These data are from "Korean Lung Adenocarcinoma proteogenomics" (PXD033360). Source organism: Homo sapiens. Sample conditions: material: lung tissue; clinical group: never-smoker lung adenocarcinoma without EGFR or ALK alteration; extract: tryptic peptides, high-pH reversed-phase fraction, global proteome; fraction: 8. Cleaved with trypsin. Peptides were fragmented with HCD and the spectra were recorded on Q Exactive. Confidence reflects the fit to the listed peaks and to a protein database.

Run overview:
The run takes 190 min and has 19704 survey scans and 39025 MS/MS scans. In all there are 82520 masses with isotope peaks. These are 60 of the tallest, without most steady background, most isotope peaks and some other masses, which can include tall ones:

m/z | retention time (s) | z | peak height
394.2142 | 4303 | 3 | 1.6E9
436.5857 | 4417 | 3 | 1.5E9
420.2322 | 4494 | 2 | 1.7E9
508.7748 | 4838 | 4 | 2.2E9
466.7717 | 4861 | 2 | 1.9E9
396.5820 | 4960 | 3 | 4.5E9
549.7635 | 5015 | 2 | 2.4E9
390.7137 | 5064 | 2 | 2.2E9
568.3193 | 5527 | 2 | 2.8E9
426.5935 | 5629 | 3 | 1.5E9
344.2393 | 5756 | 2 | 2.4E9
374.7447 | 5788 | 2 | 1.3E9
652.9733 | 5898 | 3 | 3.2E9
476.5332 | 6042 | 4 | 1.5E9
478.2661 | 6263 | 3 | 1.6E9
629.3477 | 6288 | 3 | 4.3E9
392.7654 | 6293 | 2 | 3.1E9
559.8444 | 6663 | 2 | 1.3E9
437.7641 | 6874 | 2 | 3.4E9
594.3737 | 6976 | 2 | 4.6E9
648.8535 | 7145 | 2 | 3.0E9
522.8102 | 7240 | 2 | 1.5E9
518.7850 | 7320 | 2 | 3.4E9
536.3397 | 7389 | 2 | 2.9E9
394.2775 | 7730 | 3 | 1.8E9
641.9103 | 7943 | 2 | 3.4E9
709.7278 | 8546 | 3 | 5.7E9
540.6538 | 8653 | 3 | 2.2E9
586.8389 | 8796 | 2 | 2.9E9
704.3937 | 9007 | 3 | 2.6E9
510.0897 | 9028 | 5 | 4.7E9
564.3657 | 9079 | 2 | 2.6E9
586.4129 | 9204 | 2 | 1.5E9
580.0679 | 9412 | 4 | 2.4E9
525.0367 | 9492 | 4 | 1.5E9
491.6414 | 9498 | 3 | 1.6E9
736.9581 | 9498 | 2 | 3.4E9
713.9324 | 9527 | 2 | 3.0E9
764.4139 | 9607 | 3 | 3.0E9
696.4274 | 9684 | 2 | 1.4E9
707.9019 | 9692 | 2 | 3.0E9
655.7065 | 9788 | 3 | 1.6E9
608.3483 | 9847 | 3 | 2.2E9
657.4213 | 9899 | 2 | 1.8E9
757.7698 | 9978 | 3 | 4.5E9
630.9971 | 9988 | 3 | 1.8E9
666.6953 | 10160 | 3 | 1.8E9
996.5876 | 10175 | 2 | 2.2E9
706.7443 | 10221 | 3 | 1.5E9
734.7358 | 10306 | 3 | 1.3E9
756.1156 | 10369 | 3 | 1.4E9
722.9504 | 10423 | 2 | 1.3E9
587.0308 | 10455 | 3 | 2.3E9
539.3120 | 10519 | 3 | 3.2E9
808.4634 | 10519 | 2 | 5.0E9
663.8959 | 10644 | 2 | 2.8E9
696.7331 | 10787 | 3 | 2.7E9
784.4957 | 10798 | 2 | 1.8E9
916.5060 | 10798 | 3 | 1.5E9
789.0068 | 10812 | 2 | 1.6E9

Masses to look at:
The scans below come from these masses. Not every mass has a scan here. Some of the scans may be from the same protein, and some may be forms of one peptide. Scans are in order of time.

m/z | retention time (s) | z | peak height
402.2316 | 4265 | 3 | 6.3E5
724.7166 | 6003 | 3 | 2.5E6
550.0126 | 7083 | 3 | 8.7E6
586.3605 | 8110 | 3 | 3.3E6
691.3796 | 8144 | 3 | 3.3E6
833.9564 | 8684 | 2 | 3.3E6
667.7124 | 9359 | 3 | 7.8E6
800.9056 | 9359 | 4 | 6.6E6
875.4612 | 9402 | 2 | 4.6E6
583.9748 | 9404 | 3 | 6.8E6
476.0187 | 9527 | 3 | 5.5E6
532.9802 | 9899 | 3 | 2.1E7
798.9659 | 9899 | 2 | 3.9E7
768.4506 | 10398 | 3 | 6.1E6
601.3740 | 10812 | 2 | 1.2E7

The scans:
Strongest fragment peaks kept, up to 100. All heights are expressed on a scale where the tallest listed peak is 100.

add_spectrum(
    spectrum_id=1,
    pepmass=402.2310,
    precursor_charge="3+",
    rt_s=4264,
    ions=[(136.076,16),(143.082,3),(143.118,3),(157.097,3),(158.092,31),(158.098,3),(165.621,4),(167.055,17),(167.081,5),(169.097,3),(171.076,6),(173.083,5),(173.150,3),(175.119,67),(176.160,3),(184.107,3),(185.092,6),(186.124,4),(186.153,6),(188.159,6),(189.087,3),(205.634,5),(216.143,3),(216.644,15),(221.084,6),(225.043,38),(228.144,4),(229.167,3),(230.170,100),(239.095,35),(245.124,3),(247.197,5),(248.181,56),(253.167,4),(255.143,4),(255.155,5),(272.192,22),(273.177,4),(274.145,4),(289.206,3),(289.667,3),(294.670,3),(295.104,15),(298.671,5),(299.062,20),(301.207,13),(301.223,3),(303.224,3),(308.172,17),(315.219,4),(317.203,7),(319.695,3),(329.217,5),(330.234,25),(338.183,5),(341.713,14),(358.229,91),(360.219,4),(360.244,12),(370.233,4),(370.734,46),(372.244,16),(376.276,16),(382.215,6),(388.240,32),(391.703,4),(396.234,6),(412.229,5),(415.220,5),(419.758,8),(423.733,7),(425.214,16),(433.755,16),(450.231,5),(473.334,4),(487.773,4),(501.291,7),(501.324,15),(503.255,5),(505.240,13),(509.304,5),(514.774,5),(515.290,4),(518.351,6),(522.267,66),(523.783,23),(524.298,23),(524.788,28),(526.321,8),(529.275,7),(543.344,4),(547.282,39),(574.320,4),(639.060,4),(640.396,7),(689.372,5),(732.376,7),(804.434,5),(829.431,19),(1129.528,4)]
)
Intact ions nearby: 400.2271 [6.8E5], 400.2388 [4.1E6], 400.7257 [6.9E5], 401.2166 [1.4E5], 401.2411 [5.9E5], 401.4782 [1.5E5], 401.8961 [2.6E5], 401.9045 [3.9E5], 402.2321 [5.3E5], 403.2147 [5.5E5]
Sequence: [TMT6plex]-QPARPSYR picked at isotope +1
Estimated confidence: 99%
Peak assignments:
ion	m/z
imm Y	136.08
y1-NH3	158.09
y1	175.12
tag ion	230.17
a1	330.23
y2	338.18
b4^2	341.71
b1	358.23
internal ARPS	412.23
y7-NH3^2	415.22
y7^2	423.73
y3	425.21
b6^2	433.76
y4-NH3	505.24
b7^2	515.29
y4	522.27
b3	526.32
y6-NH3	732.38
y7-NH3	829.43

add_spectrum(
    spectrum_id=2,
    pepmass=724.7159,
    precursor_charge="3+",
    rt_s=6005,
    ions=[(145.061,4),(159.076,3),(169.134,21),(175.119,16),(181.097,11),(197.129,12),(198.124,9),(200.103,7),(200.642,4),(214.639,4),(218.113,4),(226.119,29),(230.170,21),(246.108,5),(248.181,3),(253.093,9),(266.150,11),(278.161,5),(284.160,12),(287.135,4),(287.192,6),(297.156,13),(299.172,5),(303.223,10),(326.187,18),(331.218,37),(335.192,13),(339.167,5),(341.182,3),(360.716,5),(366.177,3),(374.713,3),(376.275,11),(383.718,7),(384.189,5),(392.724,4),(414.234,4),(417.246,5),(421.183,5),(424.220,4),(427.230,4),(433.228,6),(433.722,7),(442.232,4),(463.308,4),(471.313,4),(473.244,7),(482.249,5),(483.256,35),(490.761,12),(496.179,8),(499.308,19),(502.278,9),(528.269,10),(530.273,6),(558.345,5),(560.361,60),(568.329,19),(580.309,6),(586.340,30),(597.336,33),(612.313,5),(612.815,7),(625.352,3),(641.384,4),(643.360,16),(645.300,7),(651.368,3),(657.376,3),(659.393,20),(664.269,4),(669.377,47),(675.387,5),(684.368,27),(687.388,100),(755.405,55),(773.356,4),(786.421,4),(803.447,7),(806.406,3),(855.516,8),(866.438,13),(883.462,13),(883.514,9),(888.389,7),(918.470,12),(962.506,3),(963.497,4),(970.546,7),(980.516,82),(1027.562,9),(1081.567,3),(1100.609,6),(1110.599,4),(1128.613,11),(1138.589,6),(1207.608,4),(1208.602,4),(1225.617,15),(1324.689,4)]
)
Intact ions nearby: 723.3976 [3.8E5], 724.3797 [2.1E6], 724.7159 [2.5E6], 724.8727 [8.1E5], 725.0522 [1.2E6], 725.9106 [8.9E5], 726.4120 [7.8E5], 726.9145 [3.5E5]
Sequence: [TMT6plex]-TPASTPVSGTPQASPM[Oxidation]IER
Estimated confidence: 90%
Peak assignments:
ion	m/z
y1	175.12
tag ion	230.17
internal SGT	246.11
internal PVS-H2O	266.15
internal PVS	284.16
y2-NH3	287.14
internal PQA	297.16
a1	303.22
b1	331.22
internal PVSG	341.18
y6-NH3^2	366.18
internal GTPQ	384.19
y3	417.25
internal PVSGT	442.23
a3	471.31
b3	499.31
a4	558.35
b4-H2O	568.33
b4	586.34
y5-CH4SO	597.34
a5	659.39
b5-H2O	669.38
y6-CH4SO	684.37
b5	687.39
y7-CH4SO	755.41
a7	855.52
y8-CH4SO	883.46
b7	883.51
b8	970.55
y9-CH4SO	980.52
b9	1027.56
y10-CH4SO	1081.57
a10	1100.61
b10-H2O	1110.60
b10	1128.61
y11-CH4SO	1138.59
y12-CH4SO	1225.62
y13-CH4SO	1324.69

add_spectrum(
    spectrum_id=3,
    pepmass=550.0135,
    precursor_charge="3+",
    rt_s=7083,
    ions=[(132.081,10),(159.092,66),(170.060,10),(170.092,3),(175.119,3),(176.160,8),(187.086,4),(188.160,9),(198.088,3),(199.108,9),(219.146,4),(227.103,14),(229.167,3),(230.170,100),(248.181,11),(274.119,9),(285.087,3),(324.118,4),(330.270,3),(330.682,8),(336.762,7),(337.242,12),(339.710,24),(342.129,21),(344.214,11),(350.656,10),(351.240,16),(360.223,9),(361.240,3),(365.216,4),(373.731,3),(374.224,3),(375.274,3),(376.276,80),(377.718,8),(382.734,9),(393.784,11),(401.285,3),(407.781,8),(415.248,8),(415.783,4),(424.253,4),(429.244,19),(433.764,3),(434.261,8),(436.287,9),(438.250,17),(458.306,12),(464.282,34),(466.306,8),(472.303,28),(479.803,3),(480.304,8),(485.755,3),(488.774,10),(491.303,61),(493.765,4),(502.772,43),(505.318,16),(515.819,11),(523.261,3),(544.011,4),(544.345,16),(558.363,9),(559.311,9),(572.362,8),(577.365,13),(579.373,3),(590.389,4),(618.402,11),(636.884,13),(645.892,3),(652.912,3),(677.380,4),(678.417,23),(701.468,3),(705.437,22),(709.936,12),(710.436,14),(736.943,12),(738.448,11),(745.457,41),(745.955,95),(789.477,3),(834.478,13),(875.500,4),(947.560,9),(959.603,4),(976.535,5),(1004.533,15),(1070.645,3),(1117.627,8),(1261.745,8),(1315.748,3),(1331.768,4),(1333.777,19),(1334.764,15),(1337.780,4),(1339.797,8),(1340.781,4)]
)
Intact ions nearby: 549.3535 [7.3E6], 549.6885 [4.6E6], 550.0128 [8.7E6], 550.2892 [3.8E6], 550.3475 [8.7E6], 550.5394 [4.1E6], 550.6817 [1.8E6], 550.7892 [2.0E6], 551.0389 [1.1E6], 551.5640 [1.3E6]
Sequence: [TMT6plex]-NK[TMT6plex]LESLEK[TMT6plex]
Estimated confidence: 99%
Peak assignments:
ion	m/z
tag ion	230.17
b1	344.21
b2^2	351.24
y1	376.28
b3^2	407.78
b4^2	472.30
y2	505.32
b5^2	515.82
parent-H2O^3	544.01
b6^2	572.36
y3	618.40
b7^2	636.88
y7^2	652.91
b2	701.47
y4	705.44
y5	834.48
y6	947.56

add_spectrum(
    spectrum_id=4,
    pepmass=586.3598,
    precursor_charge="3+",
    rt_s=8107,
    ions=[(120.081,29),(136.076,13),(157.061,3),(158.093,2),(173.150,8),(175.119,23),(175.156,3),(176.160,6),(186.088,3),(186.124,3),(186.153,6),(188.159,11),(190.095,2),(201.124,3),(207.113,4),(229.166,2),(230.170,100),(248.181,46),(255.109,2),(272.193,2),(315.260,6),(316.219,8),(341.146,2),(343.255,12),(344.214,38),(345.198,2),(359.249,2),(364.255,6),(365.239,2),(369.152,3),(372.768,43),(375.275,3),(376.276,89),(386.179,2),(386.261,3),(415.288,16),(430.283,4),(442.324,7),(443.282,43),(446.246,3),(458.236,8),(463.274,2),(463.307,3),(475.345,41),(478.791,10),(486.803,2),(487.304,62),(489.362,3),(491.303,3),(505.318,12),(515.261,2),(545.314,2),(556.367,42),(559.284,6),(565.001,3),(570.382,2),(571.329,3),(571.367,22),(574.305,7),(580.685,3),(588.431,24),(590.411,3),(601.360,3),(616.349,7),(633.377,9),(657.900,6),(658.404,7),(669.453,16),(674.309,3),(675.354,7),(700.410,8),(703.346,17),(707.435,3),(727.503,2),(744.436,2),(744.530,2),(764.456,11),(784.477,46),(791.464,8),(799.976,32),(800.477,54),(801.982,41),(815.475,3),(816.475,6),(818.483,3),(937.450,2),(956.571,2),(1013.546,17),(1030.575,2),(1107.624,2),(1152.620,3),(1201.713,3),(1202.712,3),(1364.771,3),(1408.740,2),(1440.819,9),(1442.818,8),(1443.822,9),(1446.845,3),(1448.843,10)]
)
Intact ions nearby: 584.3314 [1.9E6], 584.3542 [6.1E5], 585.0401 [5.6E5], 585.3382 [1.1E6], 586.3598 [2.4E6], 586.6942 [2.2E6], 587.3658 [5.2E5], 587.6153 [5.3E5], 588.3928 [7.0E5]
Sequence: [TMT6plex]-NVLLDNDRLVK[TMT6plex]
Estimated confidence: 99%
Peak assignments:
ion	m/z
tag ion	230.17
a1	316.22
b1	344.21
y1-NH3	359.25
y4-NH3^2	364.26
y4^2	372.77
y1	376.28
internal NDR	386.18
a2	415.29
y5^2	430.28
b2	443.28
y2	475.35
y6-NH3^2	478.79
y6^2	487.30
b3	556.37
parent-NH3^3	580.69
y3	588.43
y8^2	601.36
y9^2	657.90
y9^2 isotope	658.40
b4	669.45
y10^2	707.44
y4-NH3	727.50
y4	744.53
b5	784.48
y6-NH3	956.57
b7	1013.55
b8-NH3	1152.62
y8	1201.71
y8 isotope	1202.71
b10-NH3	1364.77

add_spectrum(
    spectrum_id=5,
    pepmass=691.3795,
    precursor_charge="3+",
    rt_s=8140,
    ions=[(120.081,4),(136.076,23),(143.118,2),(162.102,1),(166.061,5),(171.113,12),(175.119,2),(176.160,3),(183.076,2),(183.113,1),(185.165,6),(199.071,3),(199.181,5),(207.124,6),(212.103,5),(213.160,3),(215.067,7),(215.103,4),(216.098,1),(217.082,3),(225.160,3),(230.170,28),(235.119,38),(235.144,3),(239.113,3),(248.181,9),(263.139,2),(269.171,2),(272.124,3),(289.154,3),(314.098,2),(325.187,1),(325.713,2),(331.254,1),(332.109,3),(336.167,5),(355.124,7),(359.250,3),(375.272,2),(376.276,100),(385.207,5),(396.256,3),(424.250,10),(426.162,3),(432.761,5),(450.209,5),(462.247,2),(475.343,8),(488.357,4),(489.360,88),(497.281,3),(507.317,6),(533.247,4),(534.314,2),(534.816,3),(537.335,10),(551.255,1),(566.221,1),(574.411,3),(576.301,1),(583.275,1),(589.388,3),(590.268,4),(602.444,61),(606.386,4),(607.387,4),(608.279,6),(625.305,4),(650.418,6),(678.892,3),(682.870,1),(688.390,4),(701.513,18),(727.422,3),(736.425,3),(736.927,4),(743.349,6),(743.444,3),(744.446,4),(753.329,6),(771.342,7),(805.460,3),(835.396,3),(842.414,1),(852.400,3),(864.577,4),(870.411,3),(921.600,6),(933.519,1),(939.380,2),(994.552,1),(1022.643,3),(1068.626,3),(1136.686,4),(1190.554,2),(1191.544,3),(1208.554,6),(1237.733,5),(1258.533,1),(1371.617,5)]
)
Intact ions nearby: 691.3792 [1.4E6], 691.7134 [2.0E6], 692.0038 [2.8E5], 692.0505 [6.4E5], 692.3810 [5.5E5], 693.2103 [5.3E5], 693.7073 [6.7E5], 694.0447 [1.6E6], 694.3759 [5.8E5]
Sequence: LGVDTDPHTNTGYVIIK[TMT6plex]
Estimated confidence: 99%
Peak assignments:
ion	m/z
imm Y	136.08
a2	143.12
b2	171.11
internal VI-CO	185.17
internal DT-H2O	199.07
internal PH-CO	207.12
internal VI	213.16
internal VD	215.10
internal TN	216.10
internal DT	217.08
tag ion	230.17
internal PH	235.12
internal YV-CO	235.14
internal HT	239.11
internal YV	263.14
internal GVD	272.12
internal DTD-H2O	314.10
internal DTD	332.11
internal PHT	336.17
y1-NH3	359.25
y1	376.28
b4	385.21
internal PHTN	450.21
y2	489.36
internal PHTNT	551.26
b6-H2O	583.28
y3	602.44
internal PHTNTG	608.28
y10-H2O^2	678.89
y4	701.51
y11-H2O^2	727.42
y11^2	736.43
y11^2 isotope	736.93
b8	835.40
y5	864.58
y6	921.60
y7	1022.64
y8	1136.69
b12-H2O	1190.55
b12	1208.55
y9	1237.73
b13	1371.62

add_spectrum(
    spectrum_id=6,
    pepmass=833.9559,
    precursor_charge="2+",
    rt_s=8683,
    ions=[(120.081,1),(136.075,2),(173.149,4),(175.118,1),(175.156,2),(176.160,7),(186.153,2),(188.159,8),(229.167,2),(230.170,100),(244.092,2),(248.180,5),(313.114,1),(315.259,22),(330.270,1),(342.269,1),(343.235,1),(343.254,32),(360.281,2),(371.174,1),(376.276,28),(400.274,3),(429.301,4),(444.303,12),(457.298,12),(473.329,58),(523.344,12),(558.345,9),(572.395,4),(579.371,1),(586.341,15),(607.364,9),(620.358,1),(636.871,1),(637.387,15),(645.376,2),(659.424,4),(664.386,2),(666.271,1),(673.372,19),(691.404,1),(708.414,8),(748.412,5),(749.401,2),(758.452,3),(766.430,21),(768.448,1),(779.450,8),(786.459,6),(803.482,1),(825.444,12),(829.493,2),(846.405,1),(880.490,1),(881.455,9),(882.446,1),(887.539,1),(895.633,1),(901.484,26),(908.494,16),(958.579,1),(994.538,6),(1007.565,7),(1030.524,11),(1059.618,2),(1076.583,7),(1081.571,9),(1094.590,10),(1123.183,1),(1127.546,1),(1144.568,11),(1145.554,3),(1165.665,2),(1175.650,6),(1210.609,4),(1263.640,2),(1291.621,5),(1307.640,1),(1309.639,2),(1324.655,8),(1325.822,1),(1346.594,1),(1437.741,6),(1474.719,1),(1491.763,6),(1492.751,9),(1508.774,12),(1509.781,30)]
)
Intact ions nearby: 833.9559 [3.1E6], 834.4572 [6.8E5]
Sequence: [TMT6plex]-LNESLDENFK[TMT6plex]
Estimated confidence: 99%
Peak assignments:
ion	m/z
imm F	120.08
tag ion	230.17
internal NE	244.09
a1	315.26
b1	343.25
y1	376.28
a2	429.30
b2	457.30
y2	523.34
a3	558.35
b3	586.34
y3-NH3	620.36
y3	637.39
a4	645.38
b4	673.37
y4-H2O	748.41
y4-NH3	749.40
y4	766.43
b5-H2O	768.45
b5	786.46
parent-NH3^2	825.44
y5	881.46
b6	901.48
y6	994.54
b7	1030.52
y7	1081.57
b8-NH3	1127.55
b8	1144.57
y8	1210.61
y9-NH3	1307.64
y9	1324.66

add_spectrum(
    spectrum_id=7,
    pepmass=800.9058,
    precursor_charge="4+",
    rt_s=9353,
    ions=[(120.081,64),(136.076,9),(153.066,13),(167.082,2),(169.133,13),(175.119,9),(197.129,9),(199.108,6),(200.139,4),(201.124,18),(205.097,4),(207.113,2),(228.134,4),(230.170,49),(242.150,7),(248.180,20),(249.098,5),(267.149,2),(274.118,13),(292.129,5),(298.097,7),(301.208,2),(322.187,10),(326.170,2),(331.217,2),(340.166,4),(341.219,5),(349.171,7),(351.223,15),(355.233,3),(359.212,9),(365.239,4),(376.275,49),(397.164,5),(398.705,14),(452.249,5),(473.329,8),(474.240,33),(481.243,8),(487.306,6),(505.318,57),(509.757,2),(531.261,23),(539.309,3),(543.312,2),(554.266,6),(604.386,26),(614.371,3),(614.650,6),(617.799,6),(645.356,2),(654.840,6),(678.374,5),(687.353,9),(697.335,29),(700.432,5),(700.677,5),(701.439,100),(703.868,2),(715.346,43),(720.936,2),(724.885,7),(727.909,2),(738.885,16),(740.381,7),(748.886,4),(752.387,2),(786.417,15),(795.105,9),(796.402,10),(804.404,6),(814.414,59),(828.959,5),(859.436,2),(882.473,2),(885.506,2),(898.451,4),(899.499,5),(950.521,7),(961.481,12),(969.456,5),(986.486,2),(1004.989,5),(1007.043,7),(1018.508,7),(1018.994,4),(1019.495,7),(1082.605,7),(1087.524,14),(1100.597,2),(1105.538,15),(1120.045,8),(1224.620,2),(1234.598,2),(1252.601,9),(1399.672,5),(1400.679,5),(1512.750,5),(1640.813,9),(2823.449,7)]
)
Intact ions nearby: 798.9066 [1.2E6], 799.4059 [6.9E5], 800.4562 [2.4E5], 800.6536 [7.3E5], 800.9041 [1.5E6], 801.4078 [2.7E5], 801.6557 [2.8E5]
Sequence: [TMT6plex]-EDGPSVFGSFFLQHC[Carbamidomethyl]VTM[Oxidation]NTPVEK[TMT6plex]
Estimated confidence: 90%
Peak assignments:
ion	m/z
imm F	120.08
internal PV-CO	169.13
internal PV	197.13
internal TP	199.11
internal VT	201.12
internal FG	205.10
tag ion	230.17
internal LQ	242.15
internal FGS-H2O	274.12
internal FGS	292.13
internal HC[Carbamidomethyl]	298.10
internal PVE	326.17
a1	331.22
y4^2	351.22
b1	359.21
y1	376.28
internal HC[Carbamidomethyl]V	397.16
b2	474.24
y2-H2O	487.31
y2	505.32
b3	531.26
y3	604.39
a5	687.35
b5-H2O	697.34
y4	701.44
b5	715.35
a6	786.42
y18^3	796.40
b6	814.41
y6-NH3	899.50
b7	961.48
b15^2	969.46
b8	1018.51
b16^2	1018.99
b16^2 isotope	1019.50
b9-H2O	1087.52
b9	1105.54
b10-H2O	1234.60
b10	1252.60
b11	1399.67
b11 isotope	1400.68
b12	1512.75
b13	1640.81

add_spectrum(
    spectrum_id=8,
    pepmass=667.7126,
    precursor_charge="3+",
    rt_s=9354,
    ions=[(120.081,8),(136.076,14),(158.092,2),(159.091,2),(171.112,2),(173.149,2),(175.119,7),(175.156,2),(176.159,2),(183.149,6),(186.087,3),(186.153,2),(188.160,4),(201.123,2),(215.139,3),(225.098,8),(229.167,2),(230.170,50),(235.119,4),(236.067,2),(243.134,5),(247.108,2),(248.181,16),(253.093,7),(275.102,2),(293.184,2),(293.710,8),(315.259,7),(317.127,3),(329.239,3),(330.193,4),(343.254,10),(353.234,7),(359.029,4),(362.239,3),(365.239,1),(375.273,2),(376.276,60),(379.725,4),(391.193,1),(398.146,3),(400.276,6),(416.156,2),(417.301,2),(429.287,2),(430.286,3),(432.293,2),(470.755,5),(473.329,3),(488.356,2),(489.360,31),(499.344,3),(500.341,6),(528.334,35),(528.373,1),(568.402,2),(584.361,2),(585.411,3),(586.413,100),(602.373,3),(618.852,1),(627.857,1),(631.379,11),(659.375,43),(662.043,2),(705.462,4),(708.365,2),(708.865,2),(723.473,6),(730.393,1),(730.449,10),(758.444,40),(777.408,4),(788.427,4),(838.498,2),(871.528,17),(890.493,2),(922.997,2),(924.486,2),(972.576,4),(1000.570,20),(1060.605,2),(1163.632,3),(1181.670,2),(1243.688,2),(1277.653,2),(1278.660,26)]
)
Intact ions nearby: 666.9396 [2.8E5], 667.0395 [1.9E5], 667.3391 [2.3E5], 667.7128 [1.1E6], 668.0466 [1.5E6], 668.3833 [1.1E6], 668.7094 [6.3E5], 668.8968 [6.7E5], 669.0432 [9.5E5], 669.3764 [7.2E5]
Sequence: [TMT6plex]-LGQMVLEYDHPLK[TMT6plex]
Estimated confidence: 99%
Peak assignments:
ion	m/z
imm Y	136.08
internal GQ-CO	158.09
internal GQ	186.09
internal LE-CO	215.14
internal DH-CO	225.10
tag ion	230.17
internal HP	235.12
internal LE	243.13
internal DH	253.09
y3^2	293.71
a1	315.26
internal GQM	317.13
b1	343.25
y4^2	362.24
y1	376.28
b2	400.28
internal YDH	416.16
y2	489.36
a3	500.34
b3	528.33
y3-H2O	568.40
y3	586.41
a4	631.38
b4	659.38
parent-NH3^3	662.04
y4-H2O	705.46
b10^2	708.37
b10^2 isotope	708.87
y4	723.47
a5	730.45
b5	758.44
y5	838.50
b6	871.53
a7	972.58
b7	1000.57
b8	1163.63
y8	1243.69
b9	1278.66

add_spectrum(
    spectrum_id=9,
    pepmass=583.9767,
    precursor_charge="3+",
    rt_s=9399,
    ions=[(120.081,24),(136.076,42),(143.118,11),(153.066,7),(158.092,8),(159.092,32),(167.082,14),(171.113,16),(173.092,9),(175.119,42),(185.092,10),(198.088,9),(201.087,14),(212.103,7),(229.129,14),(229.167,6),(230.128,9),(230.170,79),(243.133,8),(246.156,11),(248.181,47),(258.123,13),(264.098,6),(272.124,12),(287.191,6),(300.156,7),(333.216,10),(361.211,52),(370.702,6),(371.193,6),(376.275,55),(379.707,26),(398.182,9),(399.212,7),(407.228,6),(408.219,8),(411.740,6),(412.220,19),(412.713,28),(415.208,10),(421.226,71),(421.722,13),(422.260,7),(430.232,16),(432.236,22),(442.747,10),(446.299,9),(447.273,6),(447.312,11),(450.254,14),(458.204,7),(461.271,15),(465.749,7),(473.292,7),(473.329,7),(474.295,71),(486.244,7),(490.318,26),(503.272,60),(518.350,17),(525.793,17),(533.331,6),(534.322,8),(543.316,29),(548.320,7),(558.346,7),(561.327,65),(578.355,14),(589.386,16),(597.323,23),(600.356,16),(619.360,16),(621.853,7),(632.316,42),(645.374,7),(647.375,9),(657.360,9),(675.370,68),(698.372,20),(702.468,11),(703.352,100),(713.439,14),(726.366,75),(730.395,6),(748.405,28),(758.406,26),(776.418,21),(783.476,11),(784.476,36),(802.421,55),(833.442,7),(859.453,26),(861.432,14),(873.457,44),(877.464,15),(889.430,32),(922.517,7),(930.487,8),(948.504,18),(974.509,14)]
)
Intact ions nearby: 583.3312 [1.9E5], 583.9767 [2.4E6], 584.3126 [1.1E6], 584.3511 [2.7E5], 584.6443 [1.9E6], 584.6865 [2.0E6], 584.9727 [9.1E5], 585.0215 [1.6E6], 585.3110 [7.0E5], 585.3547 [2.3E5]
Sequence: [TMT6plex]-MLSNTTAVAEAWAR
Estimated confidence: 99%
Peak assignments:
ion	m/z
internal AV-CO	143.12
y1-NH3	158.09
imm W	159.09
internal AV	171.11
internal TA	173.09
y1	175.12
internal AE	201.09
y2-NH3	229.13
internal AW-CO	230.13
tag ion	230.17
y2	246.16
internal AW	258.12
internal AEA	272.12
internal VAE	300.16
a1	333.22
b1	361.21
internal AVAE	371.19
y3-NH3	415.21
y3	432.24
a2	446.30
internal AEAW	458.20
b2	474.30
y4-NH3	486.24
y4	503.27
a3	533.33
b3-H2O	543.32
b3	561.33
y5	632.32
a4	647.38
b4-H2O	657.36
b4	675.37
y6	703.35
b5-H2O	758.41
b5	776.42
y7	802.42
b6-H2O	859.45
y8	873.46
b6	877.46
b7-H2O	930.49
b7	948.50
y9	974.51

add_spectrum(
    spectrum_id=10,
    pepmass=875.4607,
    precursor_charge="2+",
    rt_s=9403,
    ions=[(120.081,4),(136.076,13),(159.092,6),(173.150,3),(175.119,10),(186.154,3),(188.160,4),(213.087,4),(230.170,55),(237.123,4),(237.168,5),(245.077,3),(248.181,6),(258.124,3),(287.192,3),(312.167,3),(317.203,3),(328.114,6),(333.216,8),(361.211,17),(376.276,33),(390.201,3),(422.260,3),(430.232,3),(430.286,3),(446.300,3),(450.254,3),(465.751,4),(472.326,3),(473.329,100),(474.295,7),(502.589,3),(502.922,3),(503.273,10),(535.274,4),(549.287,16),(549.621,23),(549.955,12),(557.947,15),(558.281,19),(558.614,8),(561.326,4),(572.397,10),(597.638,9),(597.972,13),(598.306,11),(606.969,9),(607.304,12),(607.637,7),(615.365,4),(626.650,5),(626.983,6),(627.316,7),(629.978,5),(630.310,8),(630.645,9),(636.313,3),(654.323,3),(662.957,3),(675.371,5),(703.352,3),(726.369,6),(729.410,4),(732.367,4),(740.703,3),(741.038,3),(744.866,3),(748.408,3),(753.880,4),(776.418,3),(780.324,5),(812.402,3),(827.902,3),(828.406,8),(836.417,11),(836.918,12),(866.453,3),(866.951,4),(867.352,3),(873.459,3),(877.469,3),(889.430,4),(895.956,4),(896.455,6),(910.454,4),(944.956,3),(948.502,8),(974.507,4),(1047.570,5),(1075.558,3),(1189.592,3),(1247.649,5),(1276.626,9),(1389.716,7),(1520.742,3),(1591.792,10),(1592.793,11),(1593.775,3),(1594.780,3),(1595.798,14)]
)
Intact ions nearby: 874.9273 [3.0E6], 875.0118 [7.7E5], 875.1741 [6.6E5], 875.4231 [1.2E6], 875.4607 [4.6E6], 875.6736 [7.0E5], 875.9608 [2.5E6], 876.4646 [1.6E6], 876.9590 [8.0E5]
Same neutral mass as scan 9, at another charge and at about the same time. The peaks in common include scan 9's b5, b6, b7, y1, y4, y6, y8 and y9.
Sequence: [TMT6plex]-MLSNTTAVAEAWAR
Estimated confidence: 99%
Peak assignments:
ion	m/z
imm W	159.09
y1	175.12
tag ion	230.17
a1	333.22
b1	361.21
a2	446.30
b2	474.30
y4	503.27
b3	561.33
y12-NH3^2	630.31
b4	675.37
y6	703.35
b5	776.42
parent-H2O^2	866.45
parent-NH3^2	866.95
y8	873.46
b6	877.47
b7	948.50
y9	974.51
b8	1047.57
y10	1075.56
y11	1189.59
b10	1247.65
y12	1276.63
y13	1389.72

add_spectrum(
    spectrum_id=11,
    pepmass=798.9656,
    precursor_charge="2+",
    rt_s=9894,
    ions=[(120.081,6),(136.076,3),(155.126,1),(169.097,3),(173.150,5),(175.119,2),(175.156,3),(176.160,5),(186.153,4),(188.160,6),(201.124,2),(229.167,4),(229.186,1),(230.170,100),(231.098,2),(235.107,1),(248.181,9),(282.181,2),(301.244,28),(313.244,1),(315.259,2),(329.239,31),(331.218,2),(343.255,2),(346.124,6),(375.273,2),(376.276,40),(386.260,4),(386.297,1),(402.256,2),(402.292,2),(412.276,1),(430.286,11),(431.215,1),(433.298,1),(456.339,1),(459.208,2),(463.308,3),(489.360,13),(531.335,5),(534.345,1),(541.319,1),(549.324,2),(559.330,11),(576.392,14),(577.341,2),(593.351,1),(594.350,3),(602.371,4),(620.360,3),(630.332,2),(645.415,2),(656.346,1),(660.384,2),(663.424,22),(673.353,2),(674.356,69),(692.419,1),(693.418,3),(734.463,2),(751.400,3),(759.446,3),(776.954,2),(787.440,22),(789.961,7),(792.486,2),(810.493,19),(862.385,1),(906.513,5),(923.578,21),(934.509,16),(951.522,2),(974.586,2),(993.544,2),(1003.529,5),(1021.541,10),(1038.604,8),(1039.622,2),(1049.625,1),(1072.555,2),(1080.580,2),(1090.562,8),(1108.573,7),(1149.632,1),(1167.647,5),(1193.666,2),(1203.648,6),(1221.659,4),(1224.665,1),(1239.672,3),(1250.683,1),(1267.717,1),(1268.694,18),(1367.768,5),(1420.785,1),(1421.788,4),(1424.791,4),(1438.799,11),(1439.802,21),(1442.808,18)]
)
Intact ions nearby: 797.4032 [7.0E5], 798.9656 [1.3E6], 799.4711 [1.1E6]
Sequence: [TMT6plex]-VTEDLFSSLK[TMT6plex]
Estimated confidence: 99%
Peak assignments:
ion	m/z
imm F	120.08
internal SL	201.12
tag ion	230.17
internal TE	231.10
internal FS	235.11
a1	301.24
b1	329.24
internal TED	346.12
y1	376.28
a2	402.29
b2-H2O	412.28
b2	430.29
internal TEDL	459.21
y2	489.36
a3	531.34
b3-H2O	541.32
b3	559.33
y3	576.39
y4-H2O	645.42
b4-H2O	656.35
y4	663.42
b4	674.36
a5	759.45
b5	787.44
parent-H2O^2	789.96
y5-H2O	792.49
y5	810.49
a6	906.51
y6	923.58
b6	934.51
a7	993.54
b7-H2O	1003.53
b7	1021.54
y7	1038.60
a8	1080.58
b8-H2O	1090.56
b8	1108.57
y8-H2O	1149.63
y8	1167.65
a9	1193.67
b9-H2O	1203.65
b9	1221.66
y9-H2O	1250.68
y9	1268.69

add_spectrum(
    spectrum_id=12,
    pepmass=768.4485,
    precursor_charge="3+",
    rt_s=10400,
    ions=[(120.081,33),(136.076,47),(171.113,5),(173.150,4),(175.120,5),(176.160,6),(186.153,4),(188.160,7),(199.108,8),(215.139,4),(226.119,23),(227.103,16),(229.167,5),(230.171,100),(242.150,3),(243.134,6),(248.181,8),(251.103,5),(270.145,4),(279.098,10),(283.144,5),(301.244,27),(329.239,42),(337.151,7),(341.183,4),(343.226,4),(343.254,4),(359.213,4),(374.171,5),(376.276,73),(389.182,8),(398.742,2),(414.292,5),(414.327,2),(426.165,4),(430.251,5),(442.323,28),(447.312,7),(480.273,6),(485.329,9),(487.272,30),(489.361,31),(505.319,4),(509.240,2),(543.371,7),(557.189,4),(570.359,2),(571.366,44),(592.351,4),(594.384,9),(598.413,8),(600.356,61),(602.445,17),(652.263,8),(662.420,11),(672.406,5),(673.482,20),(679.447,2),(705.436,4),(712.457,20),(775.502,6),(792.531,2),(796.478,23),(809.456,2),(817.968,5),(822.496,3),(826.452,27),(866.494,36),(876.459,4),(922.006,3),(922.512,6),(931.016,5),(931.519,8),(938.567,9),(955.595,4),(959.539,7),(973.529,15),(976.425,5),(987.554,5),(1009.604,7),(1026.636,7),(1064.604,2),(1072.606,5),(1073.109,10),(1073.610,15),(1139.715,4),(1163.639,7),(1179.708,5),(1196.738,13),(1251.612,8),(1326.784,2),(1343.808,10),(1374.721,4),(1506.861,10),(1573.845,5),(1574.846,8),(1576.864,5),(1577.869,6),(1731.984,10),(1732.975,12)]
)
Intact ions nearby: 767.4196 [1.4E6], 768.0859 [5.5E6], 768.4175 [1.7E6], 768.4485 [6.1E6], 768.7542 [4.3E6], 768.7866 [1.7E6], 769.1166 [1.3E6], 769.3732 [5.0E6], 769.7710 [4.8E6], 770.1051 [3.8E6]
Sequence: [TMT6plex]-VIEPQYFGLAYLFRK[TMT6plex] picked at isotope +1
Estimated confidence: 99%
Peak assignments:
ion	m/z
imm F	120.08
imm Y	136.08
internal GL	171.11
internal EP-CO	199.11
internal IE-CO	215.14
internal PQ	226.12
internal EP	227.10
tag ion	230.17
internal GLA	242.15
internal IE	243.13
a1	301.24
b1	329.24
y1	376.28
internal PQY	389.18
a2	414.33
b2	442.32
a3	543.37
y7^2	570.36
b3	571.37
y3-NH3	662.42
y9^2	672.41
y3	679.45
y4-NH3	775.50
y4	792.53
b5	796.48
y11-NH3^2	809.46
y11^2	817.97
y12^2	866.49
y13-H2O^2	922.01
y13-H2O^2 isotope	922.51
y13^2	931.02
y13^2 isotope	931.52
y5-NH3	938.57
y5	955.60
b6	959.54
y14^2	987.55
y6-NH3	1009.60
y6	1026.64
y7	1139.72
b8	1163.64
y8-NH3	1179.71
y8	1196.74
y9-NH3	1326.78
y9	1343.81
y10	1506.86
y12	1731.98
y12 isotope	1732.98

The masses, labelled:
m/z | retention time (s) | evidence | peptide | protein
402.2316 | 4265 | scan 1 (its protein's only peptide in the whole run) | [TMT6plex]-QPARPSYR picked at isotope +1 | FNDC1 (rests on one peptide)
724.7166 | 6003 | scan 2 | [TMT6plex]-TPASTPVSGTPQASPM[Oxidation]IER | BAIAP2L1
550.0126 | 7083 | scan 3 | [TMT6plex]-NK[TMT6plex]LESLEK[TMT6plex] | BAIAP2L1
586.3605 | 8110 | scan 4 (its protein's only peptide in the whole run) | [TMT6plex]-NVLLDNDRLVK[TMT6plex] | TYK2 (rests on one peptide)
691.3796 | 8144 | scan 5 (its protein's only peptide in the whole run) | LGVDTDPHTNTGYVIIK[TMT6plex] | CDH17 (rests on one peptide)
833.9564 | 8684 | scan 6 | [TMT6plex]-LNESLDENFK[TMT6plex] | BAIAP2L1
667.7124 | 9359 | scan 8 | [TMT6plex]-LGQMVLEYDHPLK[TMT6plex] | NCKAP1L
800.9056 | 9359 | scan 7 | [TMT6plex]-EDGPSVFGSFFLQHC[Carbamidomethyl]VTM[Oxidation]NTPVEK[TMT6plex] | LRPPRC
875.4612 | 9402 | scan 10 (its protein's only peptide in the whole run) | [TMT6plex]-MLSNTTAVAEAWAR | TUBA1C (rests on one peptide)
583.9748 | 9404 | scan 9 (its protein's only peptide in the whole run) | [TMT6plex]-MLSNTTAVAEAWAR | TUBA1C (rests on one peptide)
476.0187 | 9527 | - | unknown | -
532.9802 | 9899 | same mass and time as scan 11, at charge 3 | [TMT6plex]-VTEDLFSSLK[TMT6plex] | NCKAP1L
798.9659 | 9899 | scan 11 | [TMT6plex]-VTEDLFSSLK[TMT6plex] | NCKAP1L
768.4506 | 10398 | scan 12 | [TMT6plex]-VIEPQYFGLAYLFRK[TMT6plex] picked at isotope +1 | LRPPRC
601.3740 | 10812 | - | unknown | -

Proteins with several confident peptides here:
- Scans 2, 3 and 6: 3 peptides of BAR/IMD domain-containing adapter protein 2-like 1 (BAIAP2L1, Q9UHR4). These scans cover residues 85-94, 128-135 and 248-266 of its 511 residues.
- Scans 7 and 12: 2 peptides of Leucine-rich PPR motif-containing protein, mitochondrial (LRPPRC, P42704). These scans cover residues 366-389 and 1210-1224 of its 1394 residues.
- Scans 8 and 11: 2 peptides of Nck-associated protein 1-like (NCKAP1L, P55160). These scans cover residues 176-188 and 304-313 of its 1127 residues.